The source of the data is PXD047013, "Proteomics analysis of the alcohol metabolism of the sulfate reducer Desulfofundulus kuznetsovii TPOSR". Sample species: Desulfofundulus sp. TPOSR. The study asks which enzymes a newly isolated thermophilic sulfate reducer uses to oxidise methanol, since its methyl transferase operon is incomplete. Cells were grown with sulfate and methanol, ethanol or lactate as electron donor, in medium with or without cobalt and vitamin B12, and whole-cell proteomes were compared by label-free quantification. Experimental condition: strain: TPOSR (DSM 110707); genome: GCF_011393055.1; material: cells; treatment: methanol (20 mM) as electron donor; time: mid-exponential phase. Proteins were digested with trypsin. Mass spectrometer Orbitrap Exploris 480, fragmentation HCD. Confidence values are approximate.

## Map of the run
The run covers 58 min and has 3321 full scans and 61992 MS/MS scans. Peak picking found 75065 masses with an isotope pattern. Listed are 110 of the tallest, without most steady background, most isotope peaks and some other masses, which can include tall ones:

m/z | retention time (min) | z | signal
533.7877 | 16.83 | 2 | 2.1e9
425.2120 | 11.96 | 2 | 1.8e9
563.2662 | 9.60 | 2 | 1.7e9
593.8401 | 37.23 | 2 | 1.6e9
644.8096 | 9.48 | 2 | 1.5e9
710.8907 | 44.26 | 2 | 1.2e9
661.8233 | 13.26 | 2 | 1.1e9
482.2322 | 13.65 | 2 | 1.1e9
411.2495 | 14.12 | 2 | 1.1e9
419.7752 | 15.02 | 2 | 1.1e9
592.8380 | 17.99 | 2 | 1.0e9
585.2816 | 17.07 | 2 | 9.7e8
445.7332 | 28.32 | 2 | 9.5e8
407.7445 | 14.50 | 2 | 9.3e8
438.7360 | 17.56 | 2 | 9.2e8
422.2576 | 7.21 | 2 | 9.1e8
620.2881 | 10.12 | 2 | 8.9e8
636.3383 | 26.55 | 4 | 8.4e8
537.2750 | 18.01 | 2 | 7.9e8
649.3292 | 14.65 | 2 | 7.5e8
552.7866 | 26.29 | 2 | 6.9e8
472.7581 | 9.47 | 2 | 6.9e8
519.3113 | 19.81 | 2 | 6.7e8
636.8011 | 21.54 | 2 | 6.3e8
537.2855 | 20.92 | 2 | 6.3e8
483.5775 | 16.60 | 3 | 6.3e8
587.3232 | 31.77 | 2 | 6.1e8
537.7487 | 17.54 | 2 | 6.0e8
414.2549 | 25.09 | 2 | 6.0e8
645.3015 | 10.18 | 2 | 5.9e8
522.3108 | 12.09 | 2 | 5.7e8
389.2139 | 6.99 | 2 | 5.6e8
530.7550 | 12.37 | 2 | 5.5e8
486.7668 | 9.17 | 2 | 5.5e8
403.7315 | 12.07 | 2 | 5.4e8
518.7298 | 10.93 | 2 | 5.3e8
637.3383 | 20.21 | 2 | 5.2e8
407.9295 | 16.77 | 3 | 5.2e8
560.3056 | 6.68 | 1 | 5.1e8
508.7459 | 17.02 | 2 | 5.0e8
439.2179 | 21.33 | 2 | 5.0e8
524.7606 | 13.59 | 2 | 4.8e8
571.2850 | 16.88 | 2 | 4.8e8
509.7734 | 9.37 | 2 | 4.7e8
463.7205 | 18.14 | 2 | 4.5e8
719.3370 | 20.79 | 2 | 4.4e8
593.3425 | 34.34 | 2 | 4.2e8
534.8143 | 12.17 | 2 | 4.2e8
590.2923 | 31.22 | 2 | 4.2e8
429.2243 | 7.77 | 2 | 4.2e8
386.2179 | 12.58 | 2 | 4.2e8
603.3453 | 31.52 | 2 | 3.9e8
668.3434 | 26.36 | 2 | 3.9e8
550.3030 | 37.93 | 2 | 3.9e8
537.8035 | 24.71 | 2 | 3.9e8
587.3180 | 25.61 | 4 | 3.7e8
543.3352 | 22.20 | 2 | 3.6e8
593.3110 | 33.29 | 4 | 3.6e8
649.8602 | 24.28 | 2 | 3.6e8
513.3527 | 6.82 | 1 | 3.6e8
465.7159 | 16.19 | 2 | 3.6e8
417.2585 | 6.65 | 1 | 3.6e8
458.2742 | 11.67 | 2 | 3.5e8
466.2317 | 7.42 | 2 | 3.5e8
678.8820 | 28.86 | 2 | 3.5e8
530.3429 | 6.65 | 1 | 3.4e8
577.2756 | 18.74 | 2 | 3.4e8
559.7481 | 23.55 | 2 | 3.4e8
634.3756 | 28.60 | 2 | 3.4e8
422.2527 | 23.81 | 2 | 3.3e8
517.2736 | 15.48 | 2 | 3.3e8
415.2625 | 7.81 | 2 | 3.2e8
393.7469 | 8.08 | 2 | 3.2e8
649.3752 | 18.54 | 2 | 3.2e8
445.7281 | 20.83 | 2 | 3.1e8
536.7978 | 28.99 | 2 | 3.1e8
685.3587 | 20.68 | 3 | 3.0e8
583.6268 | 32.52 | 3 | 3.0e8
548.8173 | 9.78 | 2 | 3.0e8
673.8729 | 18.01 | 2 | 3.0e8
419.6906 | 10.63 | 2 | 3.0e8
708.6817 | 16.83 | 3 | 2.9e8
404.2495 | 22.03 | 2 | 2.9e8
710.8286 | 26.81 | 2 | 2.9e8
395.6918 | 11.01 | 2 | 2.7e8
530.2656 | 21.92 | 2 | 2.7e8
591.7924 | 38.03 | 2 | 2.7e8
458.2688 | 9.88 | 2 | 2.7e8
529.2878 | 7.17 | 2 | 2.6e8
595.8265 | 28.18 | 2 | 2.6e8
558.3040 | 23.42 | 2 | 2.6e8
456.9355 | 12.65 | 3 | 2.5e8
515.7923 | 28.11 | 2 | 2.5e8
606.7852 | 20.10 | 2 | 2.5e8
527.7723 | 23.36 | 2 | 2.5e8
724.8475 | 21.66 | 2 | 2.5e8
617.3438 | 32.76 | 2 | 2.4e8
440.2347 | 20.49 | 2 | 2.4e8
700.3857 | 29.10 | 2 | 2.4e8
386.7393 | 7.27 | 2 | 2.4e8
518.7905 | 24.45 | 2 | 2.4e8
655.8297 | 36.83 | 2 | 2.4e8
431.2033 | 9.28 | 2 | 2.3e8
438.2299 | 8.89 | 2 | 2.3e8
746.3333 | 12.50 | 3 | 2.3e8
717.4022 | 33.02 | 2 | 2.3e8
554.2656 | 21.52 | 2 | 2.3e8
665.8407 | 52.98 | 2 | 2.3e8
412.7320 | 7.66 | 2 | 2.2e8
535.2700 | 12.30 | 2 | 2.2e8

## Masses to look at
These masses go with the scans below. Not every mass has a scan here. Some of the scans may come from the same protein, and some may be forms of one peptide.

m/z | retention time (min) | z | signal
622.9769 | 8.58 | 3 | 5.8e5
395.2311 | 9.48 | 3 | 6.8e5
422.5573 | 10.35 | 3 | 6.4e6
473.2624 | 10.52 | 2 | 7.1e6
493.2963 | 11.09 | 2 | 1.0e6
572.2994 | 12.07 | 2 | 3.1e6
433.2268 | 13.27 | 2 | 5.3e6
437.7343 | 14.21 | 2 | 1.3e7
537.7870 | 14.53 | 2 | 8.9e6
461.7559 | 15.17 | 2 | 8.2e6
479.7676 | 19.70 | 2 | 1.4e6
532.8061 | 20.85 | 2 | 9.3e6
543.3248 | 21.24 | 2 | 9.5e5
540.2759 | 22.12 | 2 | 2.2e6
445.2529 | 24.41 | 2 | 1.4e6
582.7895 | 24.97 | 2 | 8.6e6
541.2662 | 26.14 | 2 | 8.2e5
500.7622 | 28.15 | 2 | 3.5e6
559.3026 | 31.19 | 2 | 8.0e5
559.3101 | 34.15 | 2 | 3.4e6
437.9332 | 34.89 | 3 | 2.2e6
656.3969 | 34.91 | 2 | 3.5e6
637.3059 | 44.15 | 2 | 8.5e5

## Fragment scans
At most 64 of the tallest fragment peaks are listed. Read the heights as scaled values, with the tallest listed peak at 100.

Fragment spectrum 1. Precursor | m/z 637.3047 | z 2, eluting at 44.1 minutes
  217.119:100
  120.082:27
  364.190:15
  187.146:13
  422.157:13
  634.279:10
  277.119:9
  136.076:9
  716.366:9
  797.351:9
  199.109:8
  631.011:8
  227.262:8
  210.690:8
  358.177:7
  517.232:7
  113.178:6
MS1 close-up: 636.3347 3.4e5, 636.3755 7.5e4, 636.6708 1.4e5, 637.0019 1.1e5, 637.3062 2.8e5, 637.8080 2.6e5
Suggested sequence: EFVEEYIFPT [80%]; else anything else [20%]
Peak labels: {"120.08": "F immonium", "136.08": "Y immonium", "199.11": "y2-H2O", "217.12": "y2", "277.12": "b2", "358.18": "b3-H2O", "364.19": "y3", "422.16": "int EEY", "634.28": "b5"}

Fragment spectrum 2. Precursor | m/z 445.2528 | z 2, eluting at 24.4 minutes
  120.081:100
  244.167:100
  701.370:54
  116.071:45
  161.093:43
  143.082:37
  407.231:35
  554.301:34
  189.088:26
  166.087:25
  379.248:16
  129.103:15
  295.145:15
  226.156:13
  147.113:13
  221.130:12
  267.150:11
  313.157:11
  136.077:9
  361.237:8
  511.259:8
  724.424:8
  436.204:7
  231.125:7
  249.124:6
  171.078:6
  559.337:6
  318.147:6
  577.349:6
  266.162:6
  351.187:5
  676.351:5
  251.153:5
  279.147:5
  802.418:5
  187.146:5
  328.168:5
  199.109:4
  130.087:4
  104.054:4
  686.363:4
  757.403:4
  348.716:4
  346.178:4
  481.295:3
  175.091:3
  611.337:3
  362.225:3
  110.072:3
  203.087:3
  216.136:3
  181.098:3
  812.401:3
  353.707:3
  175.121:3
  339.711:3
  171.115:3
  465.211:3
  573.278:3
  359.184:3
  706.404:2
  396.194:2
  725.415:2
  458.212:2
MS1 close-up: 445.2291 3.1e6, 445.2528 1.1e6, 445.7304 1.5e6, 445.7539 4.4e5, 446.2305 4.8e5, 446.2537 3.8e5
Suggested sequence: KHIPTFF [85%]; else anything else [15%]
Peak labels: {"110.07": "H immonium", "120.08": "F immonium", "166.09": "y1", "266.16": "b2", "295.15": "y2-H2O", "313.16": "y2", "328.17": "int PTF-H2O", "346.18": "int PTF", "353.71": "b6-H2O++", "361.24": "b3-H2O", "362.23": "b3-NH3", "379.25": "b3", "396.19": "y3-H2O", "511.26": "y4", "559.34": "b5-H2O", "577.35": "b5", "706.40": "b6-H2O", "724.42": "b6"}

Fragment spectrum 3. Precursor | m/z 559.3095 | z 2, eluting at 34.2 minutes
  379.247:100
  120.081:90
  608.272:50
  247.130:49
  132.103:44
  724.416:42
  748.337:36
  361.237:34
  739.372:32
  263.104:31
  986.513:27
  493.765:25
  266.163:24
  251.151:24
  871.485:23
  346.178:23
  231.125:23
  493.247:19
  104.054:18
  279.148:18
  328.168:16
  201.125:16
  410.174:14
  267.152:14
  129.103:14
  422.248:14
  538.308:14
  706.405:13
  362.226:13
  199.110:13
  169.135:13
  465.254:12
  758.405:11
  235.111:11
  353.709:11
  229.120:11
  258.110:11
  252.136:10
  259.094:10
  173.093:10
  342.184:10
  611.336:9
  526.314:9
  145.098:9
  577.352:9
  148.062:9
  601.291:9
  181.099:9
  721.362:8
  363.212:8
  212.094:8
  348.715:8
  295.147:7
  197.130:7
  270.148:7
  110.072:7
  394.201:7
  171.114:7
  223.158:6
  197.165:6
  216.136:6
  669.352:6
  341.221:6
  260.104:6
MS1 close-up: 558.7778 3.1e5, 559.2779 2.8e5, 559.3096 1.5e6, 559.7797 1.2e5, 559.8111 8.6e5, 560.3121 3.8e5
Suggested sequence: KHIPTFFDL [50%]; else KHIPTFFDI [50%]
Peak labels (first sequence): {"110.07": "H immonium", "120.08": "F immonium", "132.10": "y1", "171.11": "int PT-CO", "181.10": "int PT-H2O", "199.11": "int PT", "223.16": "int HI-CO", "229.12": "y2-H2O", "235.11": "int FD-CO", "247.13": "y2", "251.15": "int HI", "263.10": "int FD", "266.16": "b2", "267.15": "int FF-CO", "295.15": "int FF", "328.17": "int PTF-H2O", "346.18": "int PTF", "353.71": "b6-H2O++", "361.24": "b3-H2O", "362.23": "b3-NH3", "379.25": "b3", "394.20": "y3", "410.17": "int FFD", "493.25": "int PTFF", "493.77": "b8++", "577.35": "b5", "608.27": "int PTFFD", "706.41": "b6-H2O", "721.36": "y6-H2O", "724.42": "b6", "739.37": "y6", "871.49": "b7", "986.51": "b8"}

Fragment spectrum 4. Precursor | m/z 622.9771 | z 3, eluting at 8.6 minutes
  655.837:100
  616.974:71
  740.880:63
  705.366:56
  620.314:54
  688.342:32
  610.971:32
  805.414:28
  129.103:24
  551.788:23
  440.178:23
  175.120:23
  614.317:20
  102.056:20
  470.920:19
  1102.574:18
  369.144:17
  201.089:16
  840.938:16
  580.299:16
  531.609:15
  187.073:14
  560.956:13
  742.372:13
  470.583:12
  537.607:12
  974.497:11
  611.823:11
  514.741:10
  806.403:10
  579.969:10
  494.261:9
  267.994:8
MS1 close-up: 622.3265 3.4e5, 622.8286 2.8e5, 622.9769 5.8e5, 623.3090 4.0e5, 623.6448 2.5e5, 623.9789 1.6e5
Suggested sequence: EGAEAVAHGATGKGNDQVR [99%]
Peak labels: {"102.06": "a1", "175.12": "y1", "187.07": "b2", "201.09": "int AE", "369.14": "b4-H2O", "440.18": "b5-H2O", "551.79": "y11++", "560.96": "y17+++", "616.97": "precursor-H2O+++", "620.31": "y12++", "655.84": "y13++", "688.34": "y6", "705.37": "y14++", "740.88": "y15++", "805.41": "y16++", "840.94": "y17++", "974.50": "y9", "1102.57": "y11"}

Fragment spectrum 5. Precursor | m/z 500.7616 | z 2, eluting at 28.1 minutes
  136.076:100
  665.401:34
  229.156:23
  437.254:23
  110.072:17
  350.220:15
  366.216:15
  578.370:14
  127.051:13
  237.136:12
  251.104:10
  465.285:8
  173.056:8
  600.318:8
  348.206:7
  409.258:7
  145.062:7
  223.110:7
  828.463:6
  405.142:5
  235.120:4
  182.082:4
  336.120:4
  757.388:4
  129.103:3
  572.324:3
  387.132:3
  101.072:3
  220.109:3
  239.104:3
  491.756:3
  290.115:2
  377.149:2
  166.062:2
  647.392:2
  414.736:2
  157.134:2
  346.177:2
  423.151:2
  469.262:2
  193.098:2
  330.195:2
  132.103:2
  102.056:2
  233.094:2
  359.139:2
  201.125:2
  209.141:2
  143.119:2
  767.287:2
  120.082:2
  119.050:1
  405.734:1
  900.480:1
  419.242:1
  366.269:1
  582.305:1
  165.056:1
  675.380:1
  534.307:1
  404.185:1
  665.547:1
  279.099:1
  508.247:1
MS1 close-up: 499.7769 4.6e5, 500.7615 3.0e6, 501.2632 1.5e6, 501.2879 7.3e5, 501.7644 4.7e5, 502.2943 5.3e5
Suggested sequence: GDYSLVHPL [99%]
Peak labels: {"110.07": "H immonium", "132.10": "y1", "136.08": "Y immonium", "145.06": "a2", "173.06": "b2", "201.13": "int SL", "209.14": "int VH-CO", "223.11": "int YS-CO", "229.16": "y2", "233.09": "int YS-H2O", "235.12": "int HP", "237.14": "int VH", "251.10": "int YS", "279.10": "int DY", "336.12": "b3", "348.21": "y3-H2O", "350.22": "int LVH", "366.22": "y3", "405.14": "b4-H2O", "405.73": "y7-H2O++", "414.74": "y7++", "423.15": "b4", "437.25": "int SLVH", "465.29": "y4", "491.76": "precursor-H2O++", "578.37": "y5", "647.39": "y6-H2O", "665.40": "y6", "828.46": "y7"}

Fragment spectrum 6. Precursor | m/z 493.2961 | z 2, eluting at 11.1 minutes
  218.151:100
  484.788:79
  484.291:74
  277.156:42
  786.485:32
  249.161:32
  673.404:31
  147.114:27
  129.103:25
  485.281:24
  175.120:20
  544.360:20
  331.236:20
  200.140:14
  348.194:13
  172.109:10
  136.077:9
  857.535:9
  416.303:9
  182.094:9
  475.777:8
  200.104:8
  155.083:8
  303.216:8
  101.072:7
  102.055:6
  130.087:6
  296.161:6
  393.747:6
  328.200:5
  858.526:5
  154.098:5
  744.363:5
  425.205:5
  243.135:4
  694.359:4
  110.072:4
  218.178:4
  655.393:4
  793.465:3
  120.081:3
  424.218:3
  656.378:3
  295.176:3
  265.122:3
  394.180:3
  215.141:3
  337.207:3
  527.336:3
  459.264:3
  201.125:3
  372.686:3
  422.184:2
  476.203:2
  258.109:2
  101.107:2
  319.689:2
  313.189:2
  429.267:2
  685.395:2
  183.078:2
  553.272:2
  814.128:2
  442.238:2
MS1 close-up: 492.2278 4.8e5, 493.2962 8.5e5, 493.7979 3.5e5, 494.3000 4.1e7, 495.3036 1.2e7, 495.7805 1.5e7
Suggested sequence: QALEQLKR [99%]
Peak labels: {"101.07": "a1", "101.11": "K immonium", "102.06": "E immonium", "172.11": "a2", "175.12": "y1", "182.09": "b2-H2O", "183.08": "b2-NH3", "200.10": "b2", "215.14": "int LE-CO", "243.14": "int LE", "258.11": "int EQ", "295.18": "b3-H2O", "296.16": "b3-NH3", "303.22": "y2", "313.19": "b3", "328.20": "y5-H2O++", "337.21": "y5++", "393.75": "y6++", "416.30": "y3", "424.22": "b4-H2O", "425.21": "b4-NH3", "429.27": "y7++", "442.24": "b4", "484.29": "precursor-H2O++", "484.79": "precursor-NH3++", "527.34": "y4-NH3", "544.36": "y4", "553.27": "b5-NH3", "655.39": "y5-H2O", "656.38": "y5-NH3", "673.40": "y5", "786.49": "y6", "793.47": "b7-H2O", "857.54": "y7"}

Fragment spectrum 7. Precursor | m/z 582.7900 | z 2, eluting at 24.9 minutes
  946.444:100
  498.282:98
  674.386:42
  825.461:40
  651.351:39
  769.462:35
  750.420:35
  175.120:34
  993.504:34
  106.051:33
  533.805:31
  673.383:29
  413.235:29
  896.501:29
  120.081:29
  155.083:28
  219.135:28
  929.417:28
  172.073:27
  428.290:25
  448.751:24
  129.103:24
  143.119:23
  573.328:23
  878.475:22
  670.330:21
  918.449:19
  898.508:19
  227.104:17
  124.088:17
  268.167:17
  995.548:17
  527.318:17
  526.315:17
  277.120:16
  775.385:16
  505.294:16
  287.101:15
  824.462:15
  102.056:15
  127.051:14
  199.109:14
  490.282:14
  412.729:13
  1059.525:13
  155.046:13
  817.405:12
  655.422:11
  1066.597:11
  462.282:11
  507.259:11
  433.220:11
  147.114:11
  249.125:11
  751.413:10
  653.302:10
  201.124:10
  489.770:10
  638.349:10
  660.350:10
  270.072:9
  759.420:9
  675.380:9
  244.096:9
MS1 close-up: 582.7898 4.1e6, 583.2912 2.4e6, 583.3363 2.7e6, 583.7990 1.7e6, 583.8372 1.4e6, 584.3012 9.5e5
Suggested sequence: GNDQVRFELS [99%]
Peak labels: {"102.06": "E immonium", "106.05": "y1", "120.08": "F immonium", "155.05": "b2-NH3", "172.07": "b2", "201.12": "y2-H2O", "219.14": "y2", "270.07": "b3-NH3", "287.10": "b3", "433.22": "int RFE", "651.35": "y5", "653.30": "b6-NH3", "670.33": "b6", "750.42": "y6", "817.41": "b7", "878.48": "y7", "918.45": "a8", "929.42": "b8-NH3", "946.44": "b8", "993.50": "y8", "1059.53": "b9"}

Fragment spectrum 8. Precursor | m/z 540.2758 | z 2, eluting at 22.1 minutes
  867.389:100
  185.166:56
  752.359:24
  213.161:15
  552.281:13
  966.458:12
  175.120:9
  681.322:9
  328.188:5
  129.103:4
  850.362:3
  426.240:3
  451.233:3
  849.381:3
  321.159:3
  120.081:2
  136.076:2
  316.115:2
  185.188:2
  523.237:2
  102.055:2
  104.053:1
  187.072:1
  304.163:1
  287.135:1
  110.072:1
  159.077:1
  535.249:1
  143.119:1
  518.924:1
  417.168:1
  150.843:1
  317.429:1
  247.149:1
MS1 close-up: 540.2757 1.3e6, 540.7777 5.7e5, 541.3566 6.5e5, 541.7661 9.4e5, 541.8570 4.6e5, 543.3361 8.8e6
Suggested sequence: LVDAETFER [99%]
Peak labels: {"102.06": "E immonium", "120.08": "F immonium", "159.08": "int DA-CO", "175.12": "y1", "185.17": "a2", "187.07": "int DA", "213.16": "b2", "287.14": "y2-NH3", "304.16": "y2", "316.12": "int DAE", "328.19": "b3", "451.23": "y3", "535.25": "y4-NH3", "552.28": "y4", "681.32": "y5", "752.36": "y6", "849.38": "y7-H2O", "850.36": "y7-NH3", "867.39": "y7", "966.46": "y8"}

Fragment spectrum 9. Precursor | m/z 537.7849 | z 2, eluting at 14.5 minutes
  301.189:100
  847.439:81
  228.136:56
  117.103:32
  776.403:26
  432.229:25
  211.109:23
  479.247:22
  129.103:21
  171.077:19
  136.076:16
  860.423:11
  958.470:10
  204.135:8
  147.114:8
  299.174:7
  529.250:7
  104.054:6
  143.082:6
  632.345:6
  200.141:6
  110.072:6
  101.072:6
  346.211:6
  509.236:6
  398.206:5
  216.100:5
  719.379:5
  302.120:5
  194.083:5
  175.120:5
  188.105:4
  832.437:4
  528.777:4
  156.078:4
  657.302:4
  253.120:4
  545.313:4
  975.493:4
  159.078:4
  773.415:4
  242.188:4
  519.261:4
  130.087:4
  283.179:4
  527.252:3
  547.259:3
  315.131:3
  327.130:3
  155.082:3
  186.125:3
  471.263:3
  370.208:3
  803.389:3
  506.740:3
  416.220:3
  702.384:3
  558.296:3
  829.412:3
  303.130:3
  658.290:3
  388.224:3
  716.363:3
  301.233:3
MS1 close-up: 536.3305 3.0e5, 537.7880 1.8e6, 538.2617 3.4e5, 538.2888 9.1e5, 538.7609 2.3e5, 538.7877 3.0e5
Suggested sequence: VQAGSSIMPGK [90%]
Peak labels: {"101.07": "Q immonium", "104.05": "M immonium", "129.10": "y1-H2O", "130.09": "y1-NH3", "147.11": "y1", "155.08": "int PG", "186.13": "y2-H2O", "200.14": "a2", "204.14": "y2", "211.11": "b2-NH3", "216.10": "int AGS", "228.14": "b2", "283.18": "y3-H2O", "299.17": "b3", "301.19": "y3", "303.13": "int AGSS", "432.23": "y4", "479.25": "y10-H2O++", "528.78": "precursor-H2O++", "545.31": "y5", "632.35": "y6", "719.38": "y7", "776.40": "y8", "847.44": "y9", "958.47": "y10-NH3", "975.49": "y10"}

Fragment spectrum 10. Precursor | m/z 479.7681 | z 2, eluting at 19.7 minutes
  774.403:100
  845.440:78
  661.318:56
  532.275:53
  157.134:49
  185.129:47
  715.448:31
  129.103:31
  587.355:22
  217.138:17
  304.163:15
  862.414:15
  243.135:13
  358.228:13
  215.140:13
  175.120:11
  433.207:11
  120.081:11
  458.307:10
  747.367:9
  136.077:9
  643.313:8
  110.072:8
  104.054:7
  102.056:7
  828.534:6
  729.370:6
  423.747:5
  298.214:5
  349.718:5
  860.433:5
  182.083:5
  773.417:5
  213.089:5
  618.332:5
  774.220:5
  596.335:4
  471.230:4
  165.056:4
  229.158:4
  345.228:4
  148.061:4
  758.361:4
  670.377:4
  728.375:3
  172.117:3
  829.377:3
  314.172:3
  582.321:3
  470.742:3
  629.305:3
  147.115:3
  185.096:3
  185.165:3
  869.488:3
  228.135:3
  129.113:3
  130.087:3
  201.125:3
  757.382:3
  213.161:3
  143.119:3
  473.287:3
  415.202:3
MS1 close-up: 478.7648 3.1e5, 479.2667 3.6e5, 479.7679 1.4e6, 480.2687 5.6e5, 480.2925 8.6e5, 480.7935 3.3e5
Suggested sequence: IALEVEER [99%]
Peak labels: {"102.06": "E immonium", "129.11": "R immonium", "157.13": "a2", "175.12": "y1", "185.13": "b2", "215.14": "int LE-CO", "243.14": "int LE", "298.21": "b3", "304.16": "y2", "314.17": "int ALE", "433.21": "y3", "532.28": "y4", "643.31": "y5-H2O", "661.32": "y5", "757.38": "y6-NH3", "774.40": "y6", "845.44": "y7"}

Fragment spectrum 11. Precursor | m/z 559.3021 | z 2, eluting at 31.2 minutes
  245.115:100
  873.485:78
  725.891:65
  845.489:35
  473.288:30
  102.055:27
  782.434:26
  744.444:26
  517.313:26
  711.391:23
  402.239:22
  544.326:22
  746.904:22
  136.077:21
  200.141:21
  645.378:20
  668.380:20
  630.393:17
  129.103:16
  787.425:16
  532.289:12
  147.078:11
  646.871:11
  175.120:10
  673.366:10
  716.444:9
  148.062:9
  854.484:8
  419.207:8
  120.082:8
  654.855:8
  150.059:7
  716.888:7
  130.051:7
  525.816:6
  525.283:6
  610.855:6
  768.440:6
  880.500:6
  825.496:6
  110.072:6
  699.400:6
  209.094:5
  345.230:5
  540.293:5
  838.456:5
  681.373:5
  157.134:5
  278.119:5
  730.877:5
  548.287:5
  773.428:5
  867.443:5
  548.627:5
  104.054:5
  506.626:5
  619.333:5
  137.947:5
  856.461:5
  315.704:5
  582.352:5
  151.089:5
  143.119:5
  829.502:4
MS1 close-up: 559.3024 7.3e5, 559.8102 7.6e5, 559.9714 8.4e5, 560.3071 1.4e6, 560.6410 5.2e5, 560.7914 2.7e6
Suggested sequence: RFDLIVEPE [99%]
Peak labels: {"102.06": "E immonium", "120.08": "F immonium", "130.05": "y1-H2O", "148.06": "y1", "245.12": "y2", "419.21": "b3", "532.29": "b4", "645.38": "b5", "699.40": "y6", "744.44": "b6", "845.49": "a7", "856.46": "b7-NH3", "873.49": "b7"}

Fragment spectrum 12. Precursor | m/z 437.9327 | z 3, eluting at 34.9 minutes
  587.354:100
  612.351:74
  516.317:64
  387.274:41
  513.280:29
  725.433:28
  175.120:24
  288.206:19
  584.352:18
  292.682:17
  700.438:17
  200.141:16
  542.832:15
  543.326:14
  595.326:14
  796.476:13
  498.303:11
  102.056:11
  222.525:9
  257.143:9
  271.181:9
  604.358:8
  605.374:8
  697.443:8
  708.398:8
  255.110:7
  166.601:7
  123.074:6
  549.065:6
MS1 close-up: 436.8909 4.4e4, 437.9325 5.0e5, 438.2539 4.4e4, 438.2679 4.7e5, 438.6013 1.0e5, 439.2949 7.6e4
Suggested sequence: NIREVLAEVIR [99%]
Peak labels: {"102.06": "E immonium", "175.12": "y1", "200.14": "a2", "257.14": "b4++", "271.18": "y2-NH3", "288.21": "y2", "387.27": "y3", "498.30": "y4-H2O", "513.28": "b4", "516.32": "y4", "542.83": "y9++", "584.35": "a5", "587.35": "y5", "595.33": "b5-NH3", "612.35": "b5", "697.44": "a6", "700.44": "y6", "725.43": "b6", "796.48": "b7"}

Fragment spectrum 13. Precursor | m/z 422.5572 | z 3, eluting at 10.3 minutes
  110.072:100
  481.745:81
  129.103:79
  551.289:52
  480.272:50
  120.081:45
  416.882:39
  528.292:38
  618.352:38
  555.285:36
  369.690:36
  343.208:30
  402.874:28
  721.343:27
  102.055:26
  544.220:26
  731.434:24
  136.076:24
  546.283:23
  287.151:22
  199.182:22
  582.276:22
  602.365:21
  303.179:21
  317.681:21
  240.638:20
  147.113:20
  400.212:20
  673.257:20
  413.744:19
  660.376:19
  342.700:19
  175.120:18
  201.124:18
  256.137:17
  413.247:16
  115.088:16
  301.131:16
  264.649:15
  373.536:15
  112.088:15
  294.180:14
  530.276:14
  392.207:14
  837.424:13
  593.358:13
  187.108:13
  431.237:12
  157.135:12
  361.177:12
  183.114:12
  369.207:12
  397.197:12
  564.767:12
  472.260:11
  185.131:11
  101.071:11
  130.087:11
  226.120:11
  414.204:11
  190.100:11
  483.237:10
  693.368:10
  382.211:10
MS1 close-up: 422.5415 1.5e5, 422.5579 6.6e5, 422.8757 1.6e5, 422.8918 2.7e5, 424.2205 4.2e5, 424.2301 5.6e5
Suggested sequence: FRYDRPQAGR [99%]
Peak labels: {"101.07": "Q immonium", "112.09": "R-NH3 immonium", "120.08": "F immonium", "136.08": "Y immonium", "175.12": "y1", "256.14": "y5-NH3++", "264.65": "y5++", "287.15": "b2-NH3", "303.18": "y3", "342.70": "y6++", "361.18": "b5-NH3++", "369.69": "b5++", "373.54": "y9+++", "400.21": "y7++", "416.88": "precursor-NH3+++", "431.24": "y4", "481.75": "y8++", "528.29": "y5", "546.28": "b9++", "551.29": "y9-NH3++", "582.28": "b4", "721.34": "b5-NH3"}

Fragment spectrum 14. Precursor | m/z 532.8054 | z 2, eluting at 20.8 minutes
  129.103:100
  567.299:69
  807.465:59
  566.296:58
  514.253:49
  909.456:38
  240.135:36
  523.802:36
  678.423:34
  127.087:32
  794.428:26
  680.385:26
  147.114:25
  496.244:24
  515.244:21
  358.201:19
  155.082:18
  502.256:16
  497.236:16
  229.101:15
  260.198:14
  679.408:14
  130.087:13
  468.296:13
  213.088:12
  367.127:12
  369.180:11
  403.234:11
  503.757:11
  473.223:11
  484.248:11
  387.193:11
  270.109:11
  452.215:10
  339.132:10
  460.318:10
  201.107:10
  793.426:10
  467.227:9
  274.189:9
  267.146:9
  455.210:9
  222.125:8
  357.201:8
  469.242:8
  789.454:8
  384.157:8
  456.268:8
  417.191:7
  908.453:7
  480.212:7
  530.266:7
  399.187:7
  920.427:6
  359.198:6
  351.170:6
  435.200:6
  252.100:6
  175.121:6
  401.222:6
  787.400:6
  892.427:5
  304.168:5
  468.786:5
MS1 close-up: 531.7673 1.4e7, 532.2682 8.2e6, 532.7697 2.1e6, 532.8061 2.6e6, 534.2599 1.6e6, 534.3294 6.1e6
Suggested sequence: EKEFASILK [98%]
Peak labels: {"129.10": "y1-H2O", "130.09": "y1-NH3", "147.11": "y1", "240.14": "b2-H2O", "260.20": "y2", "359.20": "a3", "369.18": "b3-H2O", "387.19": "b3", "460.32": "y4", "523.80": "precursor-H2O++", "678.42": "y6", "787.40": "b7-H2O", "789.45": "y7-H2O", "807.47": "y7"}

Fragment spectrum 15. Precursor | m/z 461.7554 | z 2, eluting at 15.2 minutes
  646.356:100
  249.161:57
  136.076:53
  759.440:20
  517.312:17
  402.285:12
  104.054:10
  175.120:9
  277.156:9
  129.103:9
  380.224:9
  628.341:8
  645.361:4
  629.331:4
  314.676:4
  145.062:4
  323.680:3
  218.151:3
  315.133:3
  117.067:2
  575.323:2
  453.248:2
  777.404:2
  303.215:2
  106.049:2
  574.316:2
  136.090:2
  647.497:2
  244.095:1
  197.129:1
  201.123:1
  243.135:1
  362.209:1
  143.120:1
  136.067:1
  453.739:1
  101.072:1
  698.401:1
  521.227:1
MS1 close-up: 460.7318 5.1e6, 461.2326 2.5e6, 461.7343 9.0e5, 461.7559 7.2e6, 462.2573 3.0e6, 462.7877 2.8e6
Suggested sequence: YIEDVKR [99%]
Peak labels: {"136.08": "Y immonium", "175.12": "y1", "243.14": "int IE", "249.16": "a2", "277.16": "b2", "303.22": "y2", "314.68": "y5-H2O++", "323.68": "y5++", "380.22": "y6++", "402.29": "y3", "517.31": "y4", "521.23": "b4", "628.34": "y5-H2O", "629.33": "y5-NH3", "646.36": "y5", "759.44": "y6"}

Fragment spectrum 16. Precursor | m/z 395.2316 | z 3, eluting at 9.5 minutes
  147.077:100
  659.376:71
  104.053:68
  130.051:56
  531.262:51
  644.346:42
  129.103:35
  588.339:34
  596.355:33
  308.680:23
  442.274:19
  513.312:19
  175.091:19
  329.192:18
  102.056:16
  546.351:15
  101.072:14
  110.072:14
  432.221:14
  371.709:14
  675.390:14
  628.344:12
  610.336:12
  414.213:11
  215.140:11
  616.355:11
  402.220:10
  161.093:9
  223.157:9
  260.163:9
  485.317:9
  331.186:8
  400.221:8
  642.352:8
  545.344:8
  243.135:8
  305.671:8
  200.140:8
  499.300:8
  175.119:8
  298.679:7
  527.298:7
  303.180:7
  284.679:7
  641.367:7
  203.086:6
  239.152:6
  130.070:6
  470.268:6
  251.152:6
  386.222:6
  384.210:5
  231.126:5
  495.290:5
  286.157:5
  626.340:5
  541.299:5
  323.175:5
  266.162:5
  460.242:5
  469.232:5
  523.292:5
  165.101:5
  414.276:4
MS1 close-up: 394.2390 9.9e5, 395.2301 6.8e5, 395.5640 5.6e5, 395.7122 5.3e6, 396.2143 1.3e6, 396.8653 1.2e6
Suggested sequence: KHPPQPGLPGR [75%]; else anything else [25%]
Peak labels: {"101.07": "Q immonium", "110.07": "H immonium", "165.10": "y3++", "175.12": "y1", "266.16": "b2", "286.16": "b5-NH3++", "298.68": "y6++", "329.19": "y3", "371.71": "b7++", "442.27": "y4", "499.30": "y5", "596.36": "y6"}

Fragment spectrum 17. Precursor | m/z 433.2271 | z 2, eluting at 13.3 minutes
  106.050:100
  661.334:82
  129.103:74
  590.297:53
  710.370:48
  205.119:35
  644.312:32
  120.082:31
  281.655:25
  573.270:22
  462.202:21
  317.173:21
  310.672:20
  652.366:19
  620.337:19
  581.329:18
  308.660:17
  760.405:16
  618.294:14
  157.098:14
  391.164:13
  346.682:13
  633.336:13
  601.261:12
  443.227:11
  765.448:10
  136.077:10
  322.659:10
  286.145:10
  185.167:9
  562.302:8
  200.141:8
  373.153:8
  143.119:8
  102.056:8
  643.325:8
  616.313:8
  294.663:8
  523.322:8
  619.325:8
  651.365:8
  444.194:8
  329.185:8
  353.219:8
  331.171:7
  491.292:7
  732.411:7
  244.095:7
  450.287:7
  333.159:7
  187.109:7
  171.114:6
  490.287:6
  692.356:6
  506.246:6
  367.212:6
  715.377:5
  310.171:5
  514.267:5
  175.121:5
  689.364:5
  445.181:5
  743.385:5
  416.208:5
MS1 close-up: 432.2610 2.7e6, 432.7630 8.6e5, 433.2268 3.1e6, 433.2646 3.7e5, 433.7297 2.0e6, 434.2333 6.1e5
Suggested sequence: AKENFAVS [98%]
Peak labels: {"102.06": "E immonium", "106.05": "y1", "120.08": "F immonium", "143.12": "int AV-CO", "171.11": "int AV", "187.11": "y2-H2O", "200.14": "b2", "205.12": "y2", "244.10": "int EN", "322.66": "b6-NH3++", "329.19": "b3", "331.17": "b6++", "333.16": "int NFA", "373.15": "int ENF-H2O", "391.16": "int ENF", "443.23": "b4", "462.20": "int ENFA", "562.30": "a5", "573.27": "b5-NH3", "590.30": "b5", "633.34": "a6", "643.33": "b6-H2O", "644.31": "b6-NH3", "661.33": "b6", "732.41": "a7", "760.41": "b7"}

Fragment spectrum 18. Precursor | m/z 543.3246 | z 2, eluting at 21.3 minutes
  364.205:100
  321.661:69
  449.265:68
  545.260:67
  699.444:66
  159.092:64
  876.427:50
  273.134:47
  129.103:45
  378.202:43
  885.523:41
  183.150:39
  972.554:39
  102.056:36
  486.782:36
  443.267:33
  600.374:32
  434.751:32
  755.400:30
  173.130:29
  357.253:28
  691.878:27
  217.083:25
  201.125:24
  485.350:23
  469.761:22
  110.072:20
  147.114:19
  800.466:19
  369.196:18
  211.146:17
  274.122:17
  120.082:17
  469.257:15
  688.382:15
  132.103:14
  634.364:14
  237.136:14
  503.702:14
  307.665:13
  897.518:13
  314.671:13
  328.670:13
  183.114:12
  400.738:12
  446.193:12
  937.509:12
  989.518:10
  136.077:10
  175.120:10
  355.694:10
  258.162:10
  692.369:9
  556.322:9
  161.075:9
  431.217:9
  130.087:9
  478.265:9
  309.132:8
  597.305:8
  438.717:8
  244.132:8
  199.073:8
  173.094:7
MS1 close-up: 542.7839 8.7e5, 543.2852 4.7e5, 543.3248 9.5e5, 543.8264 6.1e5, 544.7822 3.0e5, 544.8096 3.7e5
Suggested sequence: LSWVDKPLK [99%]
Peak labels: {"129.10": "y1-H2O", "130.09": "y1-NH3", "147.11": "y1", "159.09": "W immonium", "173.13": "a2", "183.11": "b2-H2O", "201.13": "b2", "357.25": "y3", "369.20": "b3-H2O", "434.75": "y7-NH3++", "443.27": "y7++", "478.27": "y8-NH3++", "485.35": "y4", "486.78": "y8++", "600.37": "y5", "699.44": "y6", "885.52": "y7", "972.55": "y8"}

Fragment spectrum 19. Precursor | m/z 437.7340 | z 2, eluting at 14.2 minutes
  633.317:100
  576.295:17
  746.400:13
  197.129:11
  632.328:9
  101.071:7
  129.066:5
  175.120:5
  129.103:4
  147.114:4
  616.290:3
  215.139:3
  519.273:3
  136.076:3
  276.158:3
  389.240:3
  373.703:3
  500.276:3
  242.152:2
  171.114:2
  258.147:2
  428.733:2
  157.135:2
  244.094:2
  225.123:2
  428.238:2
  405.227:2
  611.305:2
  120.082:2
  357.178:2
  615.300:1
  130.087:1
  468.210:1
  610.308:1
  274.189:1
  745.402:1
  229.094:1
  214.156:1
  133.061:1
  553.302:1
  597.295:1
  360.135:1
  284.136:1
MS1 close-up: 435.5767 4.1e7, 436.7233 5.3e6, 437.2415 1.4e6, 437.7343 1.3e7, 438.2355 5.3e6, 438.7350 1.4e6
Suggested sequence: QLDLEEK [90%]; else QLDELEK [5%]
Peak labels (first sequence): {"101.07": "a1", "129.10": "y1-H2O", "130.09": "y1-NH3", "147.11": "y1", "214.16": "a2", "225.12": "b2-NH3", "242.15": "b2", "258.15": "y2-H2O", "276.16": "y2", "357.18": "b3", "373.70": "y6++", "500.28": "y4-H2O", "615.30": "y5-H2O", "616.29": "y5-NH3", "633.32": "y5", "746.40": "y6"}

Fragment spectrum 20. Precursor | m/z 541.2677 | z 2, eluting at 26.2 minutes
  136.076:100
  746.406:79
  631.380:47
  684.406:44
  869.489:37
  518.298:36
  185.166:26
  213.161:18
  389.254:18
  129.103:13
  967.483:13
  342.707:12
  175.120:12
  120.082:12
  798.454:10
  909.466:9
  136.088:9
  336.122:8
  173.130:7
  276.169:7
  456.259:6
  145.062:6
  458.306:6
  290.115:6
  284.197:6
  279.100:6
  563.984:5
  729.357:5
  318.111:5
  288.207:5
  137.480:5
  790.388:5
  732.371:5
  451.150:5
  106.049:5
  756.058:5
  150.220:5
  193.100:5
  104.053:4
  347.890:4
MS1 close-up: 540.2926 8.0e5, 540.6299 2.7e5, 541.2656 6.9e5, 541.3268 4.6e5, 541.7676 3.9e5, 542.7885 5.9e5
Suggested sequence: DGYDLELTR [99%]
Peak labels: {"136.08": "Y immonium", "145.06": "a2", "175.12": "y1", "276.17": "y2", "279.10": "int YD", "318.11": "b3-H2O", "336.12": "b3", "389.25": "y3", "451.15": "b4", "518.30": "y4", "631.38": "y5", "746.41": "y6", "909.47": "y7"}

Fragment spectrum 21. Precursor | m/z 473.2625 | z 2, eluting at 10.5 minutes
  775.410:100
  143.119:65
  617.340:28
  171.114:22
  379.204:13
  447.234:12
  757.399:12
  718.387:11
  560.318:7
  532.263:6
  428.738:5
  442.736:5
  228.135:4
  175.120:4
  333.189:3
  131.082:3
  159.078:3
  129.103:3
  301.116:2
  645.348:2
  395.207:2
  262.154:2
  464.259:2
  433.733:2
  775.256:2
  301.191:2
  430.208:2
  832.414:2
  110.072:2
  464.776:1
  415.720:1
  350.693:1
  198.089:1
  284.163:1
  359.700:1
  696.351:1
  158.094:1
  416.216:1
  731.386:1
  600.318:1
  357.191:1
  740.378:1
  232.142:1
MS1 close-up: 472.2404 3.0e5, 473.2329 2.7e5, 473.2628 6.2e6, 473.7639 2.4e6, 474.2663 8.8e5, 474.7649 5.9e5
Suggested sequence: AVGTGLNASR [99%]
Peak labels: {"131.08": "int GT-CO", "143.12": "a2", "158.09": "y1-NH3", "159.08": "int GT", "171.11": "b2", "175.12": "y1", "228.14": "b3", "262.15": "y2", "333.19": "y3", "350.69": "y7-H2O++", "359.70": "y7++", "379.20": "y8-H2O++", "428.74": "y9-H2O++", "430.21": "y4-NH3", "447.23": "y4", "464.26": "precursor-H2O++", "560.32": "y5", "600.32": "y6-NH3", "617.34": "y6", "718.39": "y7", "757.40": "y8-H2O", "775.41": "y8"}

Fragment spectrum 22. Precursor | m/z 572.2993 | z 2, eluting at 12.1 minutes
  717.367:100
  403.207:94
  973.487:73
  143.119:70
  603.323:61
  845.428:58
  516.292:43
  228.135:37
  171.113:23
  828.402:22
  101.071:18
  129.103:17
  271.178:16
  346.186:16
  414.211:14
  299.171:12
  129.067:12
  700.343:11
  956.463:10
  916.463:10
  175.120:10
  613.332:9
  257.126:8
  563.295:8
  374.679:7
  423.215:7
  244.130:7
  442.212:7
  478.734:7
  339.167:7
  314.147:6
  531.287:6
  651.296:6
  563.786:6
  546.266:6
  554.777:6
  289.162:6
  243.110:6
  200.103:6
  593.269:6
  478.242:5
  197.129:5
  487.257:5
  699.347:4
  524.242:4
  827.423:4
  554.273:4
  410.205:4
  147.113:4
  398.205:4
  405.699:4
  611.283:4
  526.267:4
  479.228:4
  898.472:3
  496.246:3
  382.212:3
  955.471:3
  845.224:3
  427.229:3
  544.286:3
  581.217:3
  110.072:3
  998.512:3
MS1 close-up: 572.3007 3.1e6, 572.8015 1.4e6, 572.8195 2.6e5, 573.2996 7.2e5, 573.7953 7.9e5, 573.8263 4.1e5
Suggested sequence: GIGAQNSIGGGGR [99%]
Peak labels: {"101.07": "Q immonium", "129.07": "int GA", "143.12": "a2", "171.11": "b2", "175.12": "y1", "200.10": "int AQ", "228.14": "b3", "243.11": "int QN", "257.13": "int GAQ", "271.18": "a4", "289.16": "y3", "299.17": "b4", "314.15": "int AQN", "346.19": "y4", "403.21": "y5", "410.21": "b5-NH3", "414.21": "y9-H2O++", "423.22": "y9++", "427.23": "b5", "478.24": "y11-H2O++", "478.73": "y11-NH3++", "516.29": "y6", "563.30": "precursor-H2O++", "563.79": "precursor-NH3++", "603.32": "y7", "611.28": "b7-NH3", "700.34": "y8-NH3", "717.37": "y8", "827.42": "y9-H2O", "828.40": "y9-NH3", "845.43": "y9", "916.46": "y10", "955.47": "y11-H2O", "956.46": "y11-NH3", "973.49": "y11"}

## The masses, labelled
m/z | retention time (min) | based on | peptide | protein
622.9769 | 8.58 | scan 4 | EGAEAVAHGATGKGNDQVR | argG
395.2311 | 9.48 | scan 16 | KHPPQPGLPGR (uncertain) | Flagellar Assembly Protein A N-terminal region domain-containing protein (A0A1M6EZ79), if the peptide is right
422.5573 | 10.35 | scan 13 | FRYDRPQAGR | hisS
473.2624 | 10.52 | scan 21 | AVGTGLNASR | Aspartate ammonia-lyase (A0A1M6ENG9)
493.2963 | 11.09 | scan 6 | QALEQLKR | Flagellar Assembly Protein A N-terminal region domain-containing protein (A0A1M6EZ79)
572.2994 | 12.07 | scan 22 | GIGAQNSIGGGGR | hisS
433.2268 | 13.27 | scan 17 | AKENFAVS | Aspartate ammonia-lyase (A0A1M6ENG9)
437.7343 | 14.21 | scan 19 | QLDLEEK | Histidine triad (HIT) family protein (A0A1M6AAM8)
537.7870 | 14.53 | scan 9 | VQAGSSIMPGK | Aspartate ammonia-lyase (A0A1M6ENG9)
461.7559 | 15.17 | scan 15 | YIEDVKR | argG
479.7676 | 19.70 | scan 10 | IALEVEER | ispG
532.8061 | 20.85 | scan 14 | EKEFASILK | Aspartate ammonia-lyase (A0A1M6ENG9)
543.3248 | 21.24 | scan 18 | LSWVDKPLK | ispG
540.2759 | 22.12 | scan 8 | LVDAETFER | Antitoxin (A0A1M6MNP8)
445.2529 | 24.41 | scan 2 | KHIPTFF | Histidine triad (HIT) family protein (A0A1M6AAM8)
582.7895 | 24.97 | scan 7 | GNDQVRFELS | argG
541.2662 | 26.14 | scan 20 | DGYDLELTR | hisF
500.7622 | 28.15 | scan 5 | GDYSLVHPL | Aspartate ammonia-lyase (A0A1M6ENG9)
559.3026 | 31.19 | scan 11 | RFDLIVEPE | Uncharacterized protein YPO0396 (A0A1M6INZ1)
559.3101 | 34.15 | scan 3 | KHIPTFFDL (I or L uncertain) | Histidine triad (HIT) family protein (A0A1M6AAM8)
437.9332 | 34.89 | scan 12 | NIREVLAEVIR | Antitoxin (A0A1M6MNP8)
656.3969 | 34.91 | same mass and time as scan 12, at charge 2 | NIREVLAEVIR | Antitoxin (A0A1M6MNP8)
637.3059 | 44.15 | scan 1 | EFVEEYIFPT (uncertain) | argG, if the peptide is right

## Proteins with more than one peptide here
- Scans 2, 3 and 19: 3 peptides of Histidine triad (HIT) family protein (SAMN02745219_00078, A0A1M6AAM8, Desulfofundulus thermosubterraneus). These scans cover residues 46-54 and 75-81 of its 115 residues.
- Scans 4, 7 and 15: 3 peptides of Argininosuccinate synthase (argG, A0A1M6J1U4, Desulfofundulus thermosubterraneus). These scans cover residues 58-64 and 107-129 of its 403 residues. Scan 1 may belong here too.
- Scans 5, 9, 14, 17 and 21: 5 peptides of Aspartate ammonia-lyase (SAMN02745219_01262, A0A1M6ENG9, Desulfofundulus thermosubterraneus). These scans cover residues 39-46, 133-141, 184-192, 240-249 and 323-333 of its 490 residues.
- Scans 8 and 12: 2 peptides of Antitoxin (SAMN02745219_03488, A0A1M6MNP8, Desulfofundulus thermosubterraneus). These scans cover residues 12-22 and 39-47 of its 100 residues.
- Scans 10 and 18: 2 peptides of 4-hydroxy-3-methylbut-2-en-1-yl diphosphate synthase (flavodoxin) (ispG, A0A1M6B485, Desulfofundulus thermosubterraneus). These scans cover residues 277-293 of its 353 residues.
- Scans 13 and 22: 2 peptides of Histidine--tRNA ligase (hisS, A0A1M6IEE6, Desulfofundulus thermosubterraneus). These scans cover residues 111-120 and 273-285 of its 424 residues.